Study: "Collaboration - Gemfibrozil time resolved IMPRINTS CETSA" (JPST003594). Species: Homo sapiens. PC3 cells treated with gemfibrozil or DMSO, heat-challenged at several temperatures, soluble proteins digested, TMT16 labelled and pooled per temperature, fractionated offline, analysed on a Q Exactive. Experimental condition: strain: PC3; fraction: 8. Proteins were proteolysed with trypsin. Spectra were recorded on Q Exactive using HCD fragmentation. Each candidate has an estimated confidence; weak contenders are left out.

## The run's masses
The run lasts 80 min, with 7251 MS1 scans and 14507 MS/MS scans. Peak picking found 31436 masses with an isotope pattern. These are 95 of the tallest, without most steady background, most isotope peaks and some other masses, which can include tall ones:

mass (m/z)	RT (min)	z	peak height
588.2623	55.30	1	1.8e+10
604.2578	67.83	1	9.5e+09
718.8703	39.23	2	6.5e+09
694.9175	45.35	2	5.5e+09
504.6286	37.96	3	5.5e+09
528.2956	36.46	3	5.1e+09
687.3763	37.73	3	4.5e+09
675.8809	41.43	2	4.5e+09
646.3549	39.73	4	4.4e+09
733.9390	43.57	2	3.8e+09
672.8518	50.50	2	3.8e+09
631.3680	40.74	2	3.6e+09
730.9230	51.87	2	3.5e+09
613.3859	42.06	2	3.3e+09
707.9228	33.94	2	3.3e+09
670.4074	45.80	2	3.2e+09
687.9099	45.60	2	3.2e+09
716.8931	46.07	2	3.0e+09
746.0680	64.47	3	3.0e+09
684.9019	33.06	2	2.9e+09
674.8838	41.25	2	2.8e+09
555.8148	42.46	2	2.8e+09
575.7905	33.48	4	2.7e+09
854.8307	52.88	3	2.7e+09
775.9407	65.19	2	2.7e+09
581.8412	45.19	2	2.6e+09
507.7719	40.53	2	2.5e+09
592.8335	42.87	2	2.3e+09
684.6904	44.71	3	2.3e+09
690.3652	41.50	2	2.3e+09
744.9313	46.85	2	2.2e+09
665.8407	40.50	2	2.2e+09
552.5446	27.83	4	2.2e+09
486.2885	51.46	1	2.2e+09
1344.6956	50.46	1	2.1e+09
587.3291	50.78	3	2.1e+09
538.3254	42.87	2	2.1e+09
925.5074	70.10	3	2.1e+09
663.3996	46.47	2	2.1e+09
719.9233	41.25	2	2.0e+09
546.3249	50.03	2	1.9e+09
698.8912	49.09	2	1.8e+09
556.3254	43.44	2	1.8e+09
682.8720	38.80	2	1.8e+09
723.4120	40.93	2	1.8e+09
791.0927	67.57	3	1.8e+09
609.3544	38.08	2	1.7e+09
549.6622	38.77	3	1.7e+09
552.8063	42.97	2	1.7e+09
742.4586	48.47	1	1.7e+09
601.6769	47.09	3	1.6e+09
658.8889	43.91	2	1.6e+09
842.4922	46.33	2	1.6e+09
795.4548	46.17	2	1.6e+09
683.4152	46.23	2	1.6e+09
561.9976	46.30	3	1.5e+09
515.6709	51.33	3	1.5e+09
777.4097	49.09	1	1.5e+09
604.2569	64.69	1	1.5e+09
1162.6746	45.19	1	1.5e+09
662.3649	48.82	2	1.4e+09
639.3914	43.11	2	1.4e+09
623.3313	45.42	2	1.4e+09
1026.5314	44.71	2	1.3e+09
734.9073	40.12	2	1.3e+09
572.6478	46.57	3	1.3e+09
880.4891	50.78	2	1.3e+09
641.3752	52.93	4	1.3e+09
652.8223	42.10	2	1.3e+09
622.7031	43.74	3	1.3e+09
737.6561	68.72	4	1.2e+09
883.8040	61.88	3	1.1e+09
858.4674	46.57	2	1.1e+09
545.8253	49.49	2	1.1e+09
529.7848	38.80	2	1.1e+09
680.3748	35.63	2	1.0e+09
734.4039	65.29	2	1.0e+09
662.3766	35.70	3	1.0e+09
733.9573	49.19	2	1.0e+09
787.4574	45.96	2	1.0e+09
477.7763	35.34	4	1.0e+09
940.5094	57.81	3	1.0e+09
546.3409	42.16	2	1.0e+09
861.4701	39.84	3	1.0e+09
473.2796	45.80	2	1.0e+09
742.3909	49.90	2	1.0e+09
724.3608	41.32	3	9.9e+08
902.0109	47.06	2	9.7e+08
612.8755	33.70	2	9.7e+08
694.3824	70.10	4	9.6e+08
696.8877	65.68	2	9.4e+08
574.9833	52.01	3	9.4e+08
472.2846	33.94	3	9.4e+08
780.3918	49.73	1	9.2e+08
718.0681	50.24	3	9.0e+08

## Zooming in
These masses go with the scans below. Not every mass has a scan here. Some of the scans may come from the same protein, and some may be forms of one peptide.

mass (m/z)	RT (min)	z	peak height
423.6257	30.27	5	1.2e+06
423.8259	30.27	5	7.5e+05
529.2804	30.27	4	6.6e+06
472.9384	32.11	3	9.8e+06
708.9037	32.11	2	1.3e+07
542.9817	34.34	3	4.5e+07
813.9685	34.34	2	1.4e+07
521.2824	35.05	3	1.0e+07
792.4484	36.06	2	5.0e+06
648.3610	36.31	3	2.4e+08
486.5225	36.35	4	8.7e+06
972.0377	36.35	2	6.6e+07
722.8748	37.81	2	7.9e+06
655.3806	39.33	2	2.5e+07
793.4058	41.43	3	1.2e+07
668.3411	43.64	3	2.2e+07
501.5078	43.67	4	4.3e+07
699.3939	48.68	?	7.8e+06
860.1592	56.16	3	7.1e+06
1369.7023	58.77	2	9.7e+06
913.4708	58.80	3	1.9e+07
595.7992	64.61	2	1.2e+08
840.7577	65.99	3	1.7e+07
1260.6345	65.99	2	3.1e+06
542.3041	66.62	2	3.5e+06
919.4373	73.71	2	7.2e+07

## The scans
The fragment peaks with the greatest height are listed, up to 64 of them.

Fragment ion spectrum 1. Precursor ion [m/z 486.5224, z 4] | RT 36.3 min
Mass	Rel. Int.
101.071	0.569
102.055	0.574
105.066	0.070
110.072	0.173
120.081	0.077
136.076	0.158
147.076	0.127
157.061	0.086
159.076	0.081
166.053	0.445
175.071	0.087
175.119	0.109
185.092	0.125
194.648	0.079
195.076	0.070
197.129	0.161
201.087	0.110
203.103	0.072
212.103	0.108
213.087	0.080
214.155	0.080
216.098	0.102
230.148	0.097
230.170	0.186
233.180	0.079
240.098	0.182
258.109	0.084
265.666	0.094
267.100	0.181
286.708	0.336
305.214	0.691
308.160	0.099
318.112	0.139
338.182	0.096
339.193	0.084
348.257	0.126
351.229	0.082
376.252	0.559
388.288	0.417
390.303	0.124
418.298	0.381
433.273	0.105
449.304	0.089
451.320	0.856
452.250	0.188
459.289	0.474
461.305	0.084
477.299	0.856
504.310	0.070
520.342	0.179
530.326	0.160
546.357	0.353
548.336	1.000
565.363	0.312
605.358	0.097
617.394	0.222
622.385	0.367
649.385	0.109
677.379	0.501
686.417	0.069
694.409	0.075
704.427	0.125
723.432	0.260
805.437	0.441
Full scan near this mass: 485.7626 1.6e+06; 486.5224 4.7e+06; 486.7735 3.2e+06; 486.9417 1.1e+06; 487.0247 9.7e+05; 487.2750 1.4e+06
Peptide: [+304.2071]-ATAEQISSQTGNK[+304.2071]
Match probability: 99%
Ion assignments:
m/z 548.336: b3
m/z 451.320: y1
m/z 477.299: b2
m/z 305.214: cleaved tag
m/z 102.055: imm E
m/z 101.071: imm Q
m/z 376.252: b1
m/z 677.379: b4
m/z 459.289: b2-H2O
m/z 805.437: b5
m/z 622.385: y3
m/z 565.363: y2
m/z 723.432: y4
m/z 240.098: internal EQ-H2O
m/z 520.342: a3
m/z 530.326: b3-H2O
m/z 147.076: internal SS-CO
m/z 348.257: a1
m/z 201.087: internal AE
m/z 649.385: a4
m/z 216.098: internal SQ
m/z 605.358: y3-NH3
m/z 449.304: a2
m/z 175.071: internal SS
m/z 157.061: internal SS-H2O
m/z 258.109: internal EQ
m/z 159.076: internal TG

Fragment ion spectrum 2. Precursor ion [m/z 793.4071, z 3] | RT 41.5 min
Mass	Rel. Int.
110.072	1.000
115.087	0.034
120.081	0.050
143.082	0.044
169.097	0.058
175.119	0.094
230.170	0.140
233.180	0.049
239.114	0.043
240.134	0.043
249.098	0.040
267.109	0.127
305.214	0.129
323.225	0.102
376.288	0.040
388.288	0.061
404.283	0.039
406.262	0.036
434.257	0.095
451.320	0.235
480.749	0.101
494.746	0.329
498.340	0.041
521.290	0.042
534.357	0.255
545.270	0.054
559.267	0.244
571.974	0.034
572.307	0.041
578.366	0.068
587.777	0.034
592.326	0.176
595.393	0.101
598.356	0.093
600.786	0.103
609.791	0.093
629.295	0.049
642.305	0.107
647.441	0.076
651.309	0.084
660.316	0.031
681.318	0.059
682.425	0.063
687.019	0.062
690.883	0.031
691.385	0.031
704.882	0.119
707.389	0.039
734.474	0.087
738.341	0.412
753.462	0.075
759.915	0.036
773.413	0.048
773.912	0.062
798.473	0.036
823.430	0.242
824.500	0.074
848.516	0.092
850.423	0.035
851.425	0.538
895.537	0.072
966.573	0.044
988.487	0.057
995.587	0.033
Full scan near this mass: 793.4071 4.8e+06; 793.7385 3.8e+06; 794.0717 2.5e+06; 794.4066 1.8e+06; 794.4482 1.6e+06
Peptide: [+304.2071]-ESC[+57.0215]GIHETTFNSIM[+15.9949]K[+304.2071]
Match probability: 99%
Ion assignments:
m/z 110.072: imm H
m/z 851.425: b5
m/z 738.341: b4
m/z 494.746: b6^2
m/z 534.357: y2-CH4SO
m/z 559.267: b7^2
m/z 823.430: a5
m/z 451.320: y1
m/z 305.214: cleaved tag
m/z 267.109: internal HE
m/z 600.786: b8-H2O^2
m/z 434.257: b1
m/z 598.356: y2
m/z 609.791: b8^2
m/z 848.516: y5-CH4SO
m/z 734.474: y4-CH4SO
m/z 651.309: b9-H2O^2
m/z 647.441: y3-CH4SO
m/z 681.318: b3
m/z 988.487: b6
m/z 120.081: imm F
m/z 239.114: internal HE-CO
m/z 521.290: b2
m/z 572.307: y7-NH3^2
m/z 249.098: internal HE-H2O
m/z 406.262: a1
m/z 798.473: y4
m/z 995.587: y6-CH4SO
m/z 660.316: b9^2

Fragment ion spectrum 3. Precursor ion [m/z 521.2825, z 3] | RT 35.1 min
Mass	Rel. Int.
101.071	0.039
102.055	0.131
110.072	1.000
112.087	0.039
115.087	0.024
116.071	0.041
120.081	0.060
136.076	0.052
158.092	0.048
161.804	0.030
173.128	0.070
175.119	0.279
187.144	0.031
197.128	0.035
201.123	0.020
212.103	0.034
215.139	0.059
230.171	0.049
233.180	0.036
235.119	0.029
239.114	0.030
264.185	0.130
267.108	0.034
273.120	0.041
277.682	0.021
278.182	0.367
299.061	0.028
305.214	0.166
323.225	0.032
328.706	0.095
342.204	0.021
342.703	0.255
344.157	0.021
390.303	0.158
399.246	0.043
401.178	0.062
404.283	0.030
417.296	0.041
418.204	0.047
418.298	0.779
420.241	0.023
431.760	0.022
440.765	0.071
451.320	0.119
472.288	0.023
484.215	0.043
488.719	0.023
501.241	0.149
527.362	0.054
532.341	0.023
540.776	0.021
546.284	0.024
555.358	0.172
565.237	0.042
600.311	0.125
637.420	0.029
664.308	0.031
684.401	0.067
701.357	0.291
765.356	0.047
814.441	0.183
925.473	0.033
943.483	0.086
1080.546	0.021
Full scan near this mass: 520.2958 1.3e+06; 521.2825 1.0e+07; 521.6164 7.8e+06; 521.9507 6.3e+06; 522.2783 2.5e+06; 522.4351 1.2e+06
Peptide: [+304.2071]-LHELTVM[+15.9949]QDR
Match probability: 99%
Ion assignments:
m/z 110.072: imm H
m/z 418.298: b1
m/z 278.182: b2^2
m/z 701.357: y6-CH4SO
m/z 175.119: y1
m/z 342.703: b3^2
m/z 814.441: y7-CH4SO
m/z 555.358: b2
m/z 305.214: cleaved tag
m/z 390.303: a1
m/z 501.241: y4-CH4SO
m/z 102.055: imm E
m/z 600.311: y5-CH4SO
m/z 943.483: y8-CH4SO
m/z 440.765: b5-H2O^2
m/z 173.128: internal TV-CO
m/z 684.401: b3
m/z 401.178: y3-NH3
m/z 215.139: internal LT
m/z 527.362: a2
m/z 158.092: y1-NH3
m/z 418.204: y3
m/z 765.356: y6
m/z 399.246: b4^2
m/z 565.237: y4
m/z 273.120: y2-NH3
m/z 112.087: imm R-NH3
m/z 101.071: imm Q
m/z 197.128: internal LT-H2O
m/z 267.108: internal HE
m/z 187.144: internal LT-CO
m/z 664.308: y5
m/z 239.114: internal HE-CO
m/z 1080.546: y9-CH4SO
m/z 201.123: internal TV

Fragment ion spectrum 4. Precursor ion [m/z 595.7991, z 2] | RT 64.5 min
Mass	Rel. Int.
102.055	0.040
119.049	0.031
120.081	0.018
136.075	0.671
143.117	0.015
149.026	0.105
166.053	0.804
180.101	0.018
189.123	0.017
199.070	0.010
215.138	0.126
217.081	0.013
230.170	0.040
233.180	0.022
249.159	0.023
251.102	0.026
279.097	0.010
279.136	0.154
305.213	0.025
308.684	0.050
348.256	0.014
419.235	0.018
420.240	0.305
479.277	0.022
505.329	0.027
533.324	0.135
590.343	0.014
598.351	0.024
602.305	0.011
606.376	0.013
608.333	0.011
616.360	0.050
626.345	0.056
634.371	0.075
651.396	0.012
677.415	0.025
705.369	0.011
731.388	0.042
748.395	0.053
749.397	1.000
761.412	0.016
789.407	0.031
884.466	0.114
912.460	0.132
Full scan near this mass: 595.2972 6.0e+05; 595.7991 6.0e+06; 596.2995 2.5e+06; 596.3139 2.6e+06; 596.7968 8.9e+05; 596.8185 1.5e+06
Peptide: [+304.2071]-DLTDYLM[+15.9949]
Match probability: 99%
Ion assignments:
m/z 749.397: b4
m/z 166.053: y1
m/z 136.075: imm Y
m/z 420.240: b1
m/z 279.136: y2
m/z 533.324: b2
m/z 912.460: b5
m/z 215.138: y2-CH4SO
m/z 884.466: a5
m/z 634.371: b3
m/z 616.360: b3-H2O
m/z 731.388: b4-H2O
m/z 102.055: y1-CH4SO
m/z 505.329: a2
m/z 251.102: internal DY-CO
m/z 305.213: cleaved tag
m/z 217.081: internal TD
m/z 606.376: a3
m/z 199.070: internal TD-H2O
m/z 279.097: internal DY

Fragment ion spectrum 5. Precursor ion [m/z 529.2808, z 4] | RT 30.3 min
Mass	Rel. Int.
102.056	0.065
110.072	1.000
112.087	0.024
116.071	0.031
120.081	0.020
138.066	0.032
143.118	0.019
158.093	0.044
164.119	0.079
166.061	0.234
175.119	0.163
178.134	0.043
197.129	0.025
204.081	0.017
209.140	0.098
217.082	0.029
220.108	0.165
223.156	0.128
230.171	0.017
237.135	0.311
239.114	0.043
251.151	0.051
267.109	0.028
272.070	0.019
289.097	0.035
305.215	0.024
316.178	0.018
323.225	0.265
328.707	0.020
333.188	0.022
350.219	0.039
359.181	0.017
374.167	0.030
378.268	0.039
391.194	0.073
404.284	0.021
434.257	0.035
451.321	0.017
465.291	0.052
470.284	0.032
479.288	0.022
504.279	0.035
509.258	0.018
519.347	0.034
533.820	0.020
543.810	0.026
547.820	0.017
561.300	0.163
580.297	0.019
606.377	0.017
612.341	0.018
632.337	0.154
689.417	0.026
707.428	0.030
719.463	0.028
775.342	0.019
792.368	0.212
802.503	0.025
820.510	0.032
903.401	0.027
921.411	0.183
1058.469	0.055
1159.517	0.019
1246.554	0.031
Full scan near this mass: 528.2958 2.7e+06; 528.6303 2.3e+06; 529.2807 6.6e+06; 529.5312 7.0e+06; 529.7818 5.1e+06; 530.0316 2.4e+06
Peptide: [+304.2071]-VHITLSTHEC[+57.0215]AGLSER
Match probability: 99%
Ion assignments:
m/z 110.072: imm H
m/z 792.368: y7
m/z 921.411: y8
m/z 175.119: y1
m/z 561.300: y5
m/z 632.337: y6
m/z 223.156: internal HI-CO
m/z 391.194: y3
m/z 102.056: imm E
m/z 1058.469: y9
m/z 251.151: internal HI
m/z 158.093: y1-NH3
m/z 239.114: internal TH
m/z 289.097: internal C[+57.0215]AG
m/z 504.279: y4
m/z 1246.554: y11
m/z 374.167: y3-NH3
m/z 217.082: internal SE
m/z 267.109: internal HE
m/z 903.401: y8-H2O
m/z 112.087: imm R-NH3
m/z 305.215: cleaved tag
m/z 404.284: b1
m/z 775.342: y7-NH3
m/z 1159.517: y10

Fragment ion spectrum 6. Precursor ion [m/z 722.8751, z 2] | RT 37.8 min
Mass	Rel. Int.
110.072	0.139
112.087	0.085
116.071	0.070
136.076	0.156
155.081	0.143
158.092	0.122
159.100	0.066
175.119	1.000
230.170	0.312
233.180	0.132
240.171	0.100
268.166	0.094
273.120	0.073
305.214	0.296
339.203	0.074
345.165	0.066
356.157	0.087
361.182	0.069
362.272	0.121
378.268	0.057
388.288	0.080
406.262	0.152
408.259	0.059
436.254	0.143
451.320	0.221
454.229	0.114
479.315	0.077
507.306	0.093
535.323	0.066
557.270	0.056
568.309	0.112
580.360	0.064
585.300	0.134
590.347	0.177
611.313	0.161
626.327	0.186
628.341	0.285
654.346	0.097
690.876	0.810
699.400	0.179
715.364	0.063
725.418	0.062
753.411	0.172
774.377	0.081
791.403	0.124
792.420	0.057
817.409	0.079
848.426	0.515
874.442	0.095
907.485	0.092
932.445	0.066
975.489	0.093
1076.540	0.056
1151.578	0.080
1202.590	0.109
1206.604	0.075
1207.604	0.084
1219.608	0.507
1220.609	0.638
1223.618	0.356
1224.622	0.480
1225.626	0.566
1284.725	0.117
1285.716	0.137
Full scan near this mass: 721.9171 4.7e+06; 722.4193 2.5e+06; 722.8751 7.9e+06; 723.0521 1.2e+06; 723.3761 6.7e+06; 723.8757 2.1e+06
Peptide: [+304.2071]-TTM[+15.9949]YPGIADR
Match probability: 99%
Ion assignments:
m/z 175.119: y1
m/z 690.876: prec-CH4SO^2
m/z 305.214: cleaved tag
m/z 628.341: y6
m/z 590.347: b3-CH4SO
m/z 753.411: b4-CH4SO
m/z 611.313: y6-NH3
m/z 136.076: imm Y
m/z 406.262: b1
m/z 791.403: y7
m/z 158.092: y1-NH3
m/z 454.229: internal PGIAD
m/z 654.346: b3
m/z 874.442: y8-CH4SO
m/z 268.166: internal PGI
m/z 507.306: b2
m/z 975.489: y9-CH4SO
m/z 907.485: b6-CH4SO
m/z 112.087: imm R-NH3
m/z 774.377: y7-NH3
m/z 817.409: b4
m/z 479.315: a2
m/z 339.203: internal PGIA
m/z 273.120: y2-NH3
m/z 361.182: y3
m/z 378.268: a1

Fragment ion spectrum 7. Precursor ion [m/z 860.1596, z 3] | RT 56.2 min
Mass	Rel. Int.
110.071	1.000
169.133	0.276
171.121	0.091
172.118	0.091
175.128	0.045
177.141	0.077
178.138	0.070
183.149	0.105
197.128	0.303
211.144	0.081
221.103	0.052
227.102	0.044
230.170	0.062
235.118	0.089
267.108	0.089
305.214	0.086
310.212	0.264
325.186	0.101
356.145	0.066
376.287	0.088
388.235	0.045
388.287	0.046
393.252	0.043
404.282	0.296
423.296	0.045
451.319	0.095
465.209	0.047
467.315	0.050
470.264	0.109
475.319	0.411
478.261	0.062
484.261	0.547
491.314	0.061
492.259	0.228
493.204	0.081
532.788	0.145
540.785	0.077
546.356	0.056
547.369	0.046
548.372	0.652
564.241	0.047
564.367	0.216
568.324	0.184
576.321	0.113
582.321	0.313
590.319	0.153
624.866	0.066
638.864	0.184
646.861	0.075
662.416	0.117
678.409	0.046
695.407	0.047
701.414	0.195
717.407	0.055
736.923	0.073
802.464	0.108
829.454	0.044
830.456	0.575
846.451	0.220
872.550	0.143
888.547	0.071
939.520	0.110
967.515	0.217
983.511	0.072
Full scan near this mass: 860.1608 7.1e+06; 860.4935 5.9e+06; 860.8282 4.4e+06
Peptide: [+304.2071]-VAPEEHPVLLTEAPLNP[+15.9949]K[+304.2071]
Match probability: 30%
Other possibilities: [+304.2071]-VAPEEHPVLLTEAP[+15.9949]LNPK[+304.2071] [30%]; none of these [40%]
Same sequence; the site is what is uncertain.
Ion assignments (top candidate):
m/z 110.071: imm H
m/z 830.456: b5
m/z 484.261: b6^2
m/z 475.319: b2
m/z 582.321: b8^2
m/z 197.128: internal PV
m/z 404.282: b1
m/z 169.133: internal PV-CO
m/z 310.212: internal PVL
m/z 967.515: b6
m/z 564.367: y2
m/z 701.414: b4
m/z 638.864: b9^2
m/z 532.788: b7^2
m/z 939.520: a6
m/z 802.464: a5
m/z 183.149: internal PL-CO
m/z 325.186: internal PLN
m/z 451.319: y1
m/z 235.118: internal HP
m/z 267.108: internal EH
m/z 376.287: a1
m/z 305.214: cleaved tag
m/z 493.204: internal PEEH
m/z 211.144: internal PL
m/z 736.923: b11-H2O^2
m/z 888.547: y5
m/z 356.145: internal PEE
m/z 546.356: y2-H2O
m/z 695.407: b10^2
m/z 678.409: y3
m/z 423.296: internal PVLL
m/z 227.102: internal PE

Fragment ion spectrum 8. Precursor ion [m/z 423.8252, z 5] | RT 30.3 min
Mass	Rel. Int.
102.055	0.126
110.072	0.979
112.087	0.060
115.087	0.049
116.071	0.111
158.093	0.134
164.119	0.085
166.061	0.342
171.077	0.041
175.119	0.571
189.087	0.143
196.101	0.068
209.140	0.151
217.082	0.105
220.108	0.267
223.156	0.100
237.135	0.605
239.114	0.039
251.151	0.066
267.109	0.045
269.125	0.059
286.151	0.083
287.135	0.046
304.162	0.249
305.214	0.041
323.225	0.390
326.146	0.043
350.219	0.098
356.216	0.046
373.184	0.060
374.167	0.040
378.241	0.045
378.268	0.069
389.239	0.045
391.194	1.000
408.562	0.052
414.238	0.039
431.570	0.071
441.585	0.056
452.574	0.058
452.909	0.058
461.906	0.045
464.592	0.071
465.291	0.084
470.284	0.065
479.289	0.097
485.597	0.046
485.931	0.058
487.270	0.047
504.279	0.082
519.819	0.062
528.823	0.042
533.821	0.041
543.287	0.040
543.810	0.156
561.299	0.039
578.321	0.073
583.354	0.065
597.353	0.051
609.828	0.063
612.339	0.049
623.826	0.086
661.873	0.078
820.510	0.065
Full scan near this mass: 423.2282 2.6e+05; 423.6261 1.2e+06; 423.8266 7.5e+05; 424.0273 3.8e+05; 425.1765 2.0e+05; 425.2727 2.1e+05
Peptide: [+304.2071]-VHITLSTHEC[+57.0215]AGLSER as its M+1 isotope
Match probability: 99%
Ion assignments:
m/z 391.194: y3
m/z 110.072: imm H
m/z 175.119: y1
m/z 304.162: y2
m/z 189.087: internal ST
m/z 158.093: y1-NH3
m/z 102.055: imm E
m/z 217.082: internal SE
m/z 223.156: internal HI-CO
m/z 286.151: y2-H2O
m/z 504.279: y4
m/z 661.873: b9^2
m/z 196.101: y3^2
m/z 251.151: internal HI
m/z 519.819: b7-H2O^2
m/z 112.087: imm R-NH3
m/z 373.184: y3-H2O
m/z 441.585: b9^3
m/z 597.353: b8^2
m/z 287.135: y2-NH3
m/z 267.109: internal HE
m/z 378.241: b4^2
m/z 326.146: internal STH
m/z 528.823: b7^2
m/z 171.077: internal ST-H2O
m/z 305.214: cleaved tag
m/z 374.167: y3-NH3
m/z 543.287: y5-H2O
m/z 561.299: y5
m/z 239.114: internal TH

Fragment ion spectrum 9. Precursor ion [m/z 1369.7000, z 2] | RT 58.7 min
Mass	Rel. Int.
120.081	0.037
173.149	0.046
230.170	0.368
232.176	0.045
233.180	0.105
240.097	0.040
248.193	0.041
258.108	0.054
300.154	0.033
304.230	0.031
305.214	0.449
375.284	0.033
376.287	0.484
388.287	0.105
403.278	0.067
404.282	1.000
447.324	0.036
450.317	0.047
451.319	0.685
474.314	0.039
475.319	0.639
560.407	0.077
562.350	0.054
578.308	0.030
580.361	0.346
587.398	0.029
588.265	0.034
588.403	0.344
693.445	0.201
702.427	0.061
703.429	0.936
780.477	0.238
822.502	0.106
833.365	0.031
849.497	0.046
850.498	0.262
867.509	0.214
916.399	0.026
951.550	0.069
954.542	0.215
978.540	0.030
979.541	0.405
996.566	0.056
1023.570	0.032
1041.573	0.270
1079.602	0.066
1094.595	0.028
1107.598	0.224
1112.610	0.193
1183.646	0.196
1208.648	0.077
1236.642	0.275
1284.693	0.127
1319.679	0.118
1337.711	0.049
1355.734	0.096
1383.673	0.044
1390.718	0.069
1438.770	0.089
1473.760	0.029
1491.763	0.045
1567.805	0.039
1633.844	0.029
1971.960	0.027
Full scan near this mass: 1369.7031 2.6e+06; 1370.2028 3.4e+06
Peptide: [+304.2071]-VALDFEQEM[+15.9949]ATAASSSSLEK[+304.2071]
Match probability: 99%
Ion assignments:
m/z 404.282: b1
m/z 703.429: b4
m/z 451.319: y1
m/z 475.319: b2
m/z 376.287: a1
m/z 305.214: cleaved tag
m/z 979.541: b6
m/z 580.361: y2
m/z 588.403: b3
m/z 1236.642: b8
m/z 1041.573: y7
m/z 850.498: b5
m/z 780.477: y4
m/z 1107.598: b7
m/z 954.542: y6
m/z 867.509: y5
m/z 693.445: y3
m/z 1183.646: y9
m/z 1112.610: y8
m/z 1284.693: y10
m/z 1319.679: b9-CH4SO
m/z 822.502: a5
m/z 1355.734: y11
m/z 1438.770: y12-CH4SO
m/z 560.407: a3
m/z 1208.648: a8
m/z 951.550: a6
m/z 1390.718: b10-CH4SO
m/z 1079.602: a7
m/z 258.108: internal EQ
m/z 562.350: y2-H2O
m/z 1337.711: y11-H2O
m/z 849.497: y5-H2O
m/z 1491.763: b11-CH4SO
m/z 1383.673: b9
m/z 240.097: internal EQ-H2O
m/z 1567.805: y13-CH4SO
m/z 120.081: imm F
m/z 447.324: a2
m/z 300.154: internal ALD
m/z 1023.570: y7-H2O
m/z 1633.844: b13-CH4SO
m/z 1094.595: y8-H2O

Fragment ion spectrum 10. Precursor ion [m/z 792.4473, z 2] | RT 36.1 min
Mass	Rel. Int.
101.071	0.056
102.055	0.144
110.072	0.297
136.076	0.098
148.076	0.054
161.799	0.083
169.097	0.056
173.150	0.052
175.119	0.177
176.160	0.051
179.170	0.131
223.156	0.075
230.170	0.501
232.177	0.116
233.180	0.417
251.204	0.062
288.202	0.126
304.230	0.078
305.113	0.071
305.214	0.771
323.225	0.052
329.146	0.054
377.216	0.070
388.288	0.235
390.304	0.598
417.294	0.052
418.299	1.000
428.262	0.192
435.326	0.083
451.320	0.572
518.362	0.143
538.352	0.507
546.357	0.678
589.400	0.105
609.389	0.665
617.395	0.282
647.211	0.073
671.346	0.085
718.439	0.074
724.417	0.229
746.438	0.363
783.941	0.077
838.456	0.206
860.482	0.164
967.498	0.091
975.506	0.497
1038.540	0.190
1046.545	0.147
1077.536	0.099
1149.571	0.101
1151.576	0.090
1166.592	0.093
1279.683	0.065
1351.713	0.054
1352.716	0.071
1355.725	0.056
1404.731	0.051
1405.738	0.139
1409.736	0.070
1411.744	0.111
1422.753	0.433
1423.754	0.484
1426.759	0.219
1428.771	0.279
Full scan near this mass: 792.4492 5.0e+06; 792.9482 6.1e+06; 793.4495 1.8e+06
Peptide: [+304.2071]-LQAENDASK[+304.2071]
Match probability: 99%
Ion assignments:
m/z 418.299: b1
m/z 305.214: cleaved tag
m/z 546.357: b2
m/z 609.389: y3
m/z 390.304: a1
m/z 451.320: y1
m/z 538.352: y2
m/z 975.506: b6
m/z 746.438: b4
m/z 617.395: b3
m/z 724.417: y4
m/z 838.456: y5
m/z 1038.540: y7
m/z 860.482: b5
m/z 1046.545: b7
m/z 102.055: imm E
m/z 518.362: a2
m/z 589.400: a3
m/z 1149.571: y8-NH3
m/z 1166.592: y8
m/z 967.498: y6
m/z 783.941: prec-NH3^2
m/z 718.439: a4
m/z 101.071: imm Q
m/z 329.146: internal QAE

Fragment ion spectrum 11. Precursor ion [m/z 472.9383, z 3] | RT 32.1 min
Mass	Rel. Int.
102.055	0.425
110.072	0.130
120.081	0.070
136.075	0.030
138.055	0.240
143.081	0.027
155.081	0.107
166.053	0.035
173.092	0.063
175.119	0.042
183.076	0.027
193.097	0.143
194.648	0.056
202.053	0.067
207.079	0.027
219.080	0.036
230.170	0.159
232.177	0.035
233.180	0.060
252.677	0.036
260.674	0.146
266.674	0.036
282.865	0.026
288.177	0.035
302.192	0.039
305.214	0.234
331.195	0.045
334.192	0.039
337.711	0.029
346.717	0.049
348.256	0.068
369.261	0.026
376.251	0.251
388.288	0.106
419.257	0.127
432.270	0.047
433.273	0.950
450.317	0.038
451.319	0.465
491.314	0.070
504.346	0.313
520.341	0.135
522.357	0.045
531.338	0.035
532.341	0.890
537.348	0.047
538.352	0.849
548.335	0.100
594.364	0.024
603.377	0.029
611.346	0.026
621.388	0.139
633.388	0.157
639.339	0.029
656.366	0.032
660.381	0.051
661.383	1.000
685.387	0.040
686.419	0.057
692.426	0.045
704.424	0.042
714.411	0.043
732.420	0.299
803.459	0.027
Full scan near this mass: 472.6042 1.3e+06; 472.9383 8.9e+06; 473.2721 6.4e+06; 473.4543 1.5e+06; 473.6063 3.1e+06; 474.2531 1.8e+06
Peptide: [+304.2071]-AGVEAM[+15.9949]SK[+304.2071]
Match probability: 99%
Ion assignments:
m/z 661.383: b4
m/z 433.273: b2
m/z 532.341: b3
m/z 538.352: y2
m/z 451.319: y1
m/z 102.055: imm E
m/z 504.346: a3
m/z 732.420: b5
m/z 376.251: b1
m/z 305.214: cleaved tag
m/z 633.388: a4
m/z 260.674: y2-H2O^2
m/z 621.388: y3-CH4SO
m/z 520.341: y2-H2O
m/z 348.256: a1
m/z 692.426: y4-CH4SO
m/z 714.411: b5-H2O
m/z 704.424: a5
m/z 685.387: y3
m/z 334.192: y3-H2O^2
m/z 219.080: internal AM[+15.9949]

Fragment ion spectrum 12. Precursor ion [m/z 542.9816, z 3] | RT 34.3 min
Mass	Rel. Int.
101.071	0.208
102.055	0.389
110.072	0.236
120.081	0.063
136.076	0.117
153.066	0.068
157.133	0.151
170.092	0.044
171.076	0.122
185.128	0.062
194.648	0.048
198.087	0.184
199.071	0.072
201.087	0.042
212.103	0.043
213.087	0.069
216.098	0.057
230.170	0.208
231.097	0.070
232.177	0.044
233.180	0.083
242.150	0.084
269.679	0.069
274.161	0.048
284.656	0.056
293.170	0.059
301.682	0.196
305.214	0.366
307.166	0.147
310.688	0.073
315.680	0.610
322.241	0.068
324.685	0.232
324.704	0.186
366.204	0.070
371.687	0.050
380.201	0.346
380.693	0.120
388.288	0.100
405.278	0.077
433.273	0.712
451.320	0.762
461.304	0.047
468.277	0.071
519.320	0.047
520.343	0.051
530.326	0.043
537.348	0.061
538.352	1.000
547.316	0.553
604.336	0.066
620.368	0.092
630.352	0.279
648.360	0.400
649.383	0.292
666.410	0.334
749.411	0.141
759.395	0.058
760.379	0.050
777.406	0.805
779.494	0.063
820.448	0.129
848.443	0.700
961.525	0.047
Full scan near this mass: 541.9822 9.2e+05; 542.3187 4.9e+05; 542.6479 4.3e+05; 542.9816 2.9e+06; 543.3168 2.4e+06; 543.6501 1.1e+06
Peptide: [+304.2071]-QNTEALQSK[+304.2071]
Match probability: 99%
Ion assignments:
m/z 538.352: y2
m/z 777.406: b4
m/z 451.320: y1
m/z 433.273: b1
m/z 848.443: b5
m/z 547.316: b2
m/z 648.360: b3
m/z 102.055: imm E
m/z 305.214: cleaved tag
m/z 666.410: y3
m/z 649.383: y3-NH3
m/z 630.352: b3-H2O
m/z 101.071: imm Q
m/z 324.704: y3-H2O^2
m/z 198.087: internal NT-H2O
m/z 157.133: internal AL-CO
m/z 749.411: a4
m/z 820.448: a5
m/z 620.368: a3
m/z 242.150: internal LQ
m/z 405.278: a1
m/z 231.097: internal TE
m/z 269.679: y2^2
m/z 213.087: internal TE-H2O
m/z 779.494: y4
m/z 185.128: internal AL
m/z 759.395: b4-H2O
m/z 216.098: internal NT
m/z 520.343: y2-H2O
m/z 760.379: b4-NH3
m/z 961.525: b6
m/z 519.320: a2
m/z 201.087: internal EA

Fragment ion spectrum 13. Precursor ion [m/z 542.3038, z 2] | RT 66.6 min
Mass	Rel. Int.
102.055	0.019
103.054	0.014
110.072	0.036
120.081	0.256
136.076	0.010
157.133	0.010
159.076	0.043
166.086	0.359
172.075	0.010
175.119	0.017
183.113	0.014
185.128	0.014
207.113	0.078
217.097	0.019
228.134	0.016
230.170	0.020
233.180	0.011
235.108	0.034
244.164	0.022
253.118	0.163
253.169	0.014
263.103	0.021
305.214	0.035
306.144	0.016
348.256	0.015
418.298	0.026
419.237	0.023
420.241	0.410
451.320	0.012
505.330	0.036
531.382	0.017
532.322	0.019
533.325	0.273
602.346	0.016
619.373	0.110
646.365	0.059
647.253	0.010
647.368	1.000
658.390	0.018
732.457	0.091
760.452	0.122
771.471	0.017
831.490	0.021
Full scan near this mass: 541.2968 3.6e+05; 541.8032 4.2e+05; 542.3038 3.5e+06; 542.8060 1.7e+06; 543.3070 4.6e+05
Peptide: [+304.2071]-DINLASF
Match probability: 98%
Ion assignments:
m/z 647.368: b3
m/z 420.241: b1
m/z 166.086: y1
m/z 533.325: b2
m/z 120.081: imm F
m/z 253.118: y2
m/z 760.452: b4
m/z 619.373: a3
m/z 732.457: a4
m/z 159.076: internal AS
m/z 505.330: a2
m/z 305.214: cleaved tag
m/z 235.108: y2-H2O
m/z 831.490: b5
m/z 306.144: y3-H2O
m/z 228.134: internal IN
m/z 185.128: internal LA
m/z 157.133: internal LA-CO

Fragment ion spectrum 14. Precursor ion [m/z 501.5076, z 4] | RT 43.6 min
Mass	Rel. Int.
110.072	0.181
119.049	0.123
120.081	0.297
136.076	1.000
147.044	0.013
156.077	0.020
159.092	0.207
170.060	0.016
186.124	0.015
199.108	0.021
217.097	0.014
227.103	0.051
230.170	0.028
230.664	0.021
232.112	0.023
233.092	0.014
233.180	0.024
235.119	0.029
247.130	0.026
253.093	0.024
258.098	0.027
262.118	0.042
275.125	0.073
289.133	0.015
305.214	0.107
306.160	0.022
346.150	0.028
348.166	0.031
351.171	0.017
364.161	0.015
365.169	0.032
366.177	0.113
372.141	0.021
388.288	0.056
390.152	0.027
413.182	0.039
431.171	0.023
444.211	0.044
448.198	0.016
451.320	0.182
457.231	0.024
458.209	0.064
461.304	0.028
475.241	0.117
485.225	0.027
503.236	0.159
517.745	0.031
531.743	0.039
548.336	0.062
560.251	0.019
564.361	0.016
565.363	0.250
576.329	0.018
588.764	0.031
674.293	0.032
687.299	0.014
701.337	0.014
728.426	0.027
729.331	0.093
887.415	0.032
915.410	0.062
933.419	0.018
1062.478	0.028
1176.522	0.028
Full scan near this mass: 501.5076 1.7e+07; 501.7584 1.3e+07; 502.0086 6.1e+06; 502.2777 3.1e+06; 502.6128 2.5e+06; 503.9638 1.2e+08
Peptide: LDHHPEWFNVYNK[+304.2071]
Match probability: 99%
Ion assignments:
m/z 136.076: imm Y
m/z 120.081: imm F
m/z 565.363: y2
m/z 159.092: imm W
m/z 451.320: y1
m/z 110.072: imm H
m/z 503.236: b4
m/z 475.241: a4
m/z 366.177: b3
m/z 305.214: cleaved tag
m/z 729.331: b6
m/z 275.125: internal HH
m/z 458.209: b7^2
m/z 915.410: b7
m/z 548.336: y2-NH3
m/z 227.103: internal PE
m/z 262.118: internal FN
m/z 531.743: b8^2
m/z 413.182: internal PEW
m/z 365.169: b6^2
m/z 887.415: a7
m/z 674.293: internal PEWFN
m/z 588.764: b9^2
m/z 348.166: b3-H2O
m/z 235.119: internal HP
m/z 1176.522: b9
m/z 1062.478: b8
m/z 346.150: internal HPE-H2O
m/z 390.152: internal DHH
m/z 485.225: b4-H2O
m/z 728.426: y3
m/z 247.130: internal HH-CO
m/z 253.093: internal DH
m/z 199.108: internal PE-CO
m/z 560.251: internal PEWF
m/z 448.198: internal WFN
m/z 364.161: internal HPE
m/z 701.337: a6

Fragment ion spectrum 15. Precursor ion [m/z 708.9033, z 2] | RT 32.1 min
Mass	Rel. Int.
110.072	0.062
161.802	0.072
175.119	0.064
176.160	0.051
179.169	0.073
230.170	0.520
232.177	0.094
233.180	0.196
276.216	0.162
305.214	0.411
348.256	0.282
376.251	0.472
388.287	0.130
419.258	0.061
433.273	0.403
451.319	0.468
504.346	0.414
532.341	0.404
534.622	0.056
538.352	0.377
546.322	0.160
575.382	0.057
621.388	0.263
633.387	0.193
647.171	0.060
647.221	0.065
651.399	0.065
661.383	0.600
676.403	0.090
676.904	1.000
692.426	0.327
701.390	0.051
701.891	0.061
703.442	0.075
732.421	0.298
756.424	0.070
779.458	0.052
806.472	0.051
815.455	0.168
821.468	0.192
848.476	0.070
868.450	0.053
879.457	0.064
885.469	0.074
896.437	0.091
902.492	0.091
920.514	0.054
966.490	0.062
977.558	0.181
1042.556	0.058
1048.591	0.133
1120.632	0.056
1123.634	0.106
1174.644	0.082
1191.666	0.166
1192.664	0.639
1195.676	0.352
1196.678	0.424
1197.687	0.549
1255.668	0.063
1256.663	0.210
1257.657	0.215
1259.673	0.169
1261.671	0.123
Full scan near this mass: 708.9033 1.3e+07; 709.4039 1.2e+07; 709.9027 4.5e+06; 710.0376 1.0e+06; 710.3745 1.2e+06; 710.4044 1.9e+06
Same neutral mass as scan 11, in a different charge state and at about the same time. The peaks in common include that scan's b1, b2, b3, b4, b5, y1 and y2.
Peptide: [+304.2071]-AGVEAM[+15.9949]SK[+304.2071]
Match probability: 99%
Ion assignments:
m/z 676.904: prec-CH4SO^2
m/z 661.383: b4
m/z 376.251: b1
m/z 451.319: y1
m/z 504.346: a3
m/z 305.214: cleaved tag
m/z 532.341: b3
m/z 433.273: b2
m/z 538.352: y2
m/z 692.426: y4-CH4SO
m/z 732.421: b5
m/z 348.256: a1
m/z 621.388: y3-CH4SO
m/z 633.387: a4
m/z 821.468: y5-CH4SO
m/z 977.558: y7-CH4SO
m/z 815.455: b6-CH4SO
m/z 902.492: b7-CH4SO
m/z 885.469: y5
m/z 756.424: y4
m/z 879.457: b6
m/z 966.490: b7

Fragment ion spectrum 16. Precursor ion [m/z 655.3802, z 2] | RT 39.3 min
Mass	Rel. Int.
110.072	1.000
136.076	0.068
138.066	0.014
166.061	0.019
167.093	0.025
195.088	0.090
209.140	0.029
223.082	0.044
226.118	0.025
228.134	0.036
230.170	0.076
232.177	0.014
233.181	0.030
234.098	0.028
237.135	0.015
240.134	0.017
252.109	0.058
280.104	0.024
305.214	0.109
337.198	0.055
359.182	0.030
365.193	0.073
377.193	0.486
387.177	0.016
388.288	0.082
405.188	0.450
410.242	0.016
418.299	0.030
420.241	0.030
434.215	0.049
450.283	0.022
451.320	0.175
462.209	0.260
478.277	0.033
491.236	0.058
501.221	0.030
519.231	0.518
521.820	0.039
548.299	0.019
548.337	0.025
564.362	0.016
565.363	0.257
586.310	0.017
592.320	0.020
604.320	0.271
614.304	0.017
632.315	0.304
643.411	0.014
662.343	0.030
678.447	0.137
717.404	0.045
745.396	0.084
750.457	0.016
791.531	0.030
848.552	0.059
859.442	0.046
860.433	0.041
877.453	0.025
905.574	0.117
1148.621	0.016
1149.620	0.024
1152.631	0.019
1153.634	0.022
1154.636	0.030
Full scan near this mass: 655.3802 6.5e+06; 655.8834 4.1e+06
Peptide: [+304.2071]-LFIIPC[+57.0215]SR
Match probability: 85%
Other possibilities: none of these [15%]
Ion assignments:
m/z 519.231: y4
m/z 632.315: y5
m/z 565.363: b2
m/z 678.447: b3
m/z 305.214: cleaved tag
m/z 745.396: y6
m/z 501.221: y4-H2O
m/z 791.531: b4
m/z 418.299: b1
m/z 614.304: y5-H2O

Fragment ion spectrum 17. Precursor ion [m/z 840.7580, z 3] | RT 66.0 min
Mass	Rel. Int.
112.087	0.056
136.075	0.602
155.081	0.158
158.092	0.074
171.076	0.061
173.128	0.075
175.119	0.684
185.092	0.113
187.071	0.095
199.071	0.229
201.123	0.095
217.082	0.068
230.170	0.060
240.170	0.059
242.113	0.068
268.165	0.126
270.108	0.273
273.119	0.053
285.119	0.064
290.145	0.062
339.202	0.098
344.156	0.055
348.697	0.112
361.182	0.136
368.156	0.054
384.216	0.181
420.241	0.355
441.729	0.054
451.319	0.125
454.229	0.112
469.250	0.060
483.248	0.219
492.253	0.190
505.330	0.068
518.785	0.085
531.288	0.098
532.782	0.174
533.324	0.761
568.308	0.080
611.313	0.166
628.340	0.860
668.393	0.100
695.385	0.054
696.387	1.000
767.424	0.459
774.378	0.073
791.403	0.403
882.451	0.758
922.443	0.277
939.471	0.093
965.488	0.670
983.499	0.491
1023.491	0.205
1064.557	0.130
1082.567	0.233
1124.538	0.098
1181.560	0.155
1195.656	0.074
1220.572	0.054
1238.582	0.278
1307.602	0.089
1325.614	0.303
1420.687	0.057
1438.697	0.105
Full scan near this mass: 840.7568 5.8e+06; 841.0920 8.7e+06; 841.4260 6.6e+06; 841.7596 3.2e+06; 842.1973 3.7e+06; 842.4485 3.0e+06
Against scan 6, the neutral mass is about 1075.52 Da heavier. Recurring here: scan 6's y1, y3, y6 and y7.
Peptide: [+304.2071]-DLYAN[+0.9840]TVLSGGTTMYPGIADR
Match probability: 99%
Ion assignments:
m/z 696.387: b3
m/z 628.340: y6
m/z 533.324: b2
m/z 882.451: b5
m/z 175.119: y1
m/z 965.488: b6-H2O
m/z 136.075: imm Y
m/z 983.499: b6
m/z 767.424: b4
m/z 791.403: y7
m/z 420.241: b1
m/z 1325.614: y13
m/z 1238.582: y12
m/z 922.443: y8
m/z 1082.567: b7
m/z 199.071: internal N[+0.9840]T-H2O
m/z 1023.491: y9
m/z 611.313: y6-NH3
m/z 155.081: internal PG
m/z 1181.560: y11
m/z 361.182: y3
m/z 1064.557: b7-H2O
m/z 268.165: internal PGI
m/z 454.229: internal PGIAD
m/z 1438.697: y14
m/z 668.393: a3
m/z 339.202: internal PGIA
m/z 1124.538: y10
m/z 531.288: y5
m/z 201.123: internal TV
m/z 187.071: internal AN[+0.9840]
m/z 1307.602: y13-H2O
m/z 173.128: internal TV-CO
m/z 1195.656: b8
m/z 158.092: y1-NH3
m/z 774.378: y7-NH3
m/z 505.330: a2
m/z 217.082: internal N[+0.9840]T
m/z 290.145: y2
m/z 1420.687: y14-H2O
m/z 112.087: imm R-NH3
m/z 344.156: y3-NH3
m/z 1220.572: y12-H2O
m/z 273.119: y2-NH3

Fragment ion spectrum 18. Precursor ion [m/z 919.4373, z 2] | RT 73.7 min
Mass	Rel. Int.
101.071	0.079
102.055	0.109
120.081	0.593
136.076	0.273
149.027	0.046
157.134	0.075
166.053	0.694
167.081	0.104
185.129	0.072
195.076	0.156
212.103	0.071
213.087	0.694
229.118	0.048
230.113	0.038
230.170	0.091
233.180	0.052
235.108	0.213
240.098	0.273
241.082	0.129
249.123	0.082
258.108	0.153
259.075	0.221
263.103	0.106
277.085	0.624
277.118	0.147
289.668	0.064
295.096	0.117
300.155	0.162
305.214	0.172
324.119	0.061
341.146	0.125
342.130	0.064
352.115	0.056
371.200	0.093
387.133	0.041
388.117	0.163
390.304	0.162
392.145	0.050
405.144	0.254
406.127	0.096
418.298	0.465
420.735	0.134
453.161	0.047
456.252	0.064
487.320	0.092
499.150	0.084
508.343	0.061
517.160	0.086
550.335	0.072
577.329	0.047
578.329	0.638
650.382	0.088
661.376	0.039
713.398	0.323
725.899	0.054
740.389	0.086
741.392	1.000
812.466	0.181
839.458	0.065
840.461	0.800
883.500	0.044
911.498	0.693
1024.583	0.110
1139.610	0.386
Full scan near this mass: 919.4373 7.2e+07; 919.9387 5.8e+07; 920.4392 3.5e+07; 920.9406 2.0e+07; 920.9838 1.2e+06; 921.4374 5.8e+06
Peptide: [+304.2071]-LC[+57.0215]YVALDFEQEM[+15.9949]
Match probability: 99%
Ion assignments:
m/z 741.392: b3
m/z 840.461: b4
m/z 166.053: y1
m/z 911.498: b5
m/z 578.329: b2
m/z 277.085: y2-H2O
m/z 120.081: imm F
m/z 418.298: b1
m/z 1139.610: b7
m/z 713.398: a3
m/z 240.098: internal EQ-H2O
m/z 136.076: imm Y
m/z 405.144: y3-H2O
m/z 235.108: internal DF-CO
m/z 812.466: a4
m/z 305.214: cleaved tag
m/z 300.155: internal ALD
m/z 390.304: a1
m/z 258.108: internal EQ
m/z 277.118: internal FE
m/z 295.096: y2
m/z 1024.583: b6
m/z 102.055: imm E
m/z 263.103: internal DF
m/z 406.127: y3-NH3
m/z 249.123: internal FE-CO
m/z 101.071: imm Q
m/z 157.134: internal AL-CO
m/z 550.335: a2
m/z 185.129: internal AL
m/z 392.145: internal DFE
m/z 229.118: internal LD
m/z 883.500: a5
m/z 230.113: internal EQ-CO

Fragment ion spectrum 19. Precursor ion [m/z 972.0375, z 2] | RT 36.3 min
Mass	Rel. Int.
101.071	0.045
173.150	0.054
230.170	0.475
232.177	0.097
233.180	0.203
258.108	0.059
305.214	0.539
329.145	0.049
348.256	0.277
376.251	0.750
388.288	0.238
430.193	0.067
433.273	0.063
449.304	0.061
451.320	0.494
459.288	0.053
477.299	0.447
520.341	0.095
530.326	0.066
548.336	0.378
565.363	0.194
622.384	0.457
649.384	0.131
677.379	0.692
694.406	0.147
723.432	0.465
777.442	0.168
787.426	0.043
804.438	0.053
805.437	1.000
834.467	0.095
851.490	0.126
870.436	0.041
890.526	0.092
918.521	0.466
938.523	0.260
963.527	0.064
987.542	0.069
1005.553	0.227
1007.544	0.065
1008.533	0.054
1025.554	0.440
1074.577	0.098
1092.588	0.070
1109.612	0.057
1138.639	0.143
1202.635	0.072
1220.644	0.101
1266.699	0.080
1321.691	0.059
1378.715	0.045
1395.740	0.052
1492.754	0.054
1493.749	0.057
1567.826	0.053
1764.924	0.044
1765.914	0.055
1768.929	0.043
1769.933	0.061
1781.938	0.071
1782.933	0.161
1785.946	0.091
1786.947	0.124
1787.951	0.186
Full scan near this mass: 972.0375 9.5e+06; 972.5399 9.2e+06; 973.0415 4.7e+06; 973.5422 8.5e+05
The same neutral mass as scan 1, in a different charge state and at about the same time. Recurring here: scan 1's b2, b3, b4, b5, y1, y2, y3 and y4.
Peptide: [+304.2071]-ATAEQISSQTGNK[+304.2071]
Match probability: 99%
Ion assignments:
m/z 805.437: b5
m/z 376.251: b1
m/z 677.379: b4
m/z 305.214: cleaved tag
m/z 451.320: y1
m/z 918.521: b6
m/z 723.432: y4
m/z 622.384: y3
m/z 477.299: b2
m/z 1025.554: y7
m/z 548.336: b3
m/z 348.256: a1
m/z 938.523: y6
m/z 1005.553: b7
m/z 565.363: y2
m/z 777.442: a5
m/z 1138.639: y8
m/z 649.384: a4
m/z 851.490: y5
m/z 1220.644: b9
m/z 1074.577: b8-H2O
m/z 834.467: y5-NH3
m/z 520.341: a3
m/z 890.526: a6
m/z 1266.699: y9
m/z 1202.635: b9-H2O
m/z 1092.588: b8
m/z 987.542: b7-H2O
m/z 430.193: internal TAEQ
m/z 530.326: b3-H2O
m/z 1007.544: y7-H2O
m/z 963.527: prec-NH3^2
m/z 449.304: a2
m/z 1321.691: b10
m/z 258.108: internal EQ
m/z 1493.749: b12 isotope
m/z 1492.754: b12
m/z 1008.533: y7-NH3
m/z 459.288: b2-H2O
m/z 1567.826: y12
m/z 1395.740: y10
m/z 329.145: internal AEQ
m/z 101.071: imm Q
m/z 1378.715: b11
m/z 787.426: b5-H2O

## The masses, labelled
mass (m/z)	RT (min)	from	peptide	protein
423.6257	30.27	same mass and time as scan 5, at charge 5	[+304.2071]-VHITLSTHEC[+57.0215]AGLSER	PCBD1
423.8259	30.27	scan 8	[+304.2071]-VHITLSTHEC[+57.0215]AGLSER as its M+1 isotope	PCBD1
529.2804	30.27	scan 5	[+304.2071]-VHITLSTHEC[+57.0215]AGLSER	PCBD1
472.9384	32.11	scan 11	[+304.2071]-AGVEAM[+15.9949]SK[+304.2071]	DECR1
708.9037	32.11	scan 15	[+304.2071]-AGVEAM[+15.9949]SK[+304.2071]	DECR1
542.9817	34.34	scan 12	[+304.2071]-QNTEALQSK[+304.2071]	DECR1
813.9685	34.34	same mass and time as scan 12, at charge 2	[+304.2071]-QNTEALQSK[+304.2071]	DECR1
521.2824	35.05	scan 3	[+304.2071]-LHELTVM[+15.9949]QDR	KIF5B
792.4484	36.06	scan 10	[+304.2071]-LQAENDASK[+304.2071]	KIF5B
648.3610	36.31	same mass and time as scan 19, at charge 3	[+304.2071]-ATAEQISSQTGNK[+304.2071]	DECR1
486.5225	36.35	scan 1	[+304.2071]-ATAEQISSQTGNK[+304.2071]	DECR1
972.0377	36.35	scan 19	[+304.2071]-ATAEQISSQTGNK[+304.2071]	DECR1
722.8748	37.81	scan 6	[+304.2071]-TTM[+15.9949]YPGIADR	ACTG1 (or a close relative)
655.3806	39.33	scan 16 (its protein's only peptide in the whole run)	[+304.2071]-LFIIPC[+57.0215]SR	GALNTL5 (or a close relative) (rests on one peptide)
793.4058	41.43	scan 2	[+304.2071]-ESC[+57.0215]GIHETTFNSIM[+15.9949]K[+304.2071]	ACTG1 (or a close relative)
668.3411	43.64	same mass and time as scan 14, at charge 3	LDHHPEWFNVYNK[+304.2071]	PCBD1
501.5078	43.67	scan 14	LDHHPEWFNVYNK[+304.2071]	PCBD1
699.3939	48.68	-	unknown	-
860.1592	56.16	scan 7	[+304.2071]-VAPEEHPVLLTEAPLNP[+15.9949]K[+304.2071] (only a guess)	ACTG1 (or a close relative), if the peptide is right
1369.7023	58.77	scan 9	[+304.2071]-VALDFEQEM[+15.9949]ATAASSSSLEK[+304.2071]	ACTG1 (or a close relative)
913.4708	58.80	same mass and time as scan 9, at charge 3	[+304.2071]-VALDFEQEM[+15.9949]ATAASSSSLEK[+304.2071]	ACTG1 (or a close relative)
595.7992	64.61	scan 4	[+304.2071]-DLTDYLM[+15.9949]	ACTG1 (or a close relative)
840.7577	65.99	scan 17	[+304.2071]-DLYAN[+0.9840]TVLSGGTTMYPGIADR	ACTG1 (or a close relative)
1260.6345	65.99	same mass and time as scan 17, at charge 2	[+304.2071]-DLYAN[+0.9840]TVLSGGTTMYPGIADR	ACTG1 (or a close relative)
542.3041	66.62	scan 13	[+304.2071]-DINLASF	PCBD1
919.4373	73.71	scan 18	[+304.2071]-LC[+57.0215]YVALDFEQEM[+15.9949]	ACTG1 (or a close relative)

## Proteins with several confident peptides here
- Scans 1, 11, 12, 15 and 19: 3 peptides of 2,4-dienoyl-CoA reductase [(3E)-enoyl-CoA-producing], mitochondrial (DECR1, Q16698). These scans cover residues 34-42, 98-110 and 215-222 of its 335 residues.
- Scans 2, 4, 6, 9, 17 and 18: 6 peptides of Actin, cytoplasmic 2 (ACTG1, P63261). These scans cover residues 184-190, 216-238, 270-284 and 292-312 of its 375 residues. Each could also come from a close relative. Scan 7 may belong here too.
- Scans 3 and 10: 2 peptides of Kinesin-1 heavy chain (KIF5B, P33176). These scans cover residues 477-485 and 765-774 of its 963 residues.
- Scans 5, 8, 13 and 14: 3 peptides of Pterin-4-alpha-carbinolamine dehydratase (PCBD1, P61457). These scans cover residues 60-95 of its 104 residues.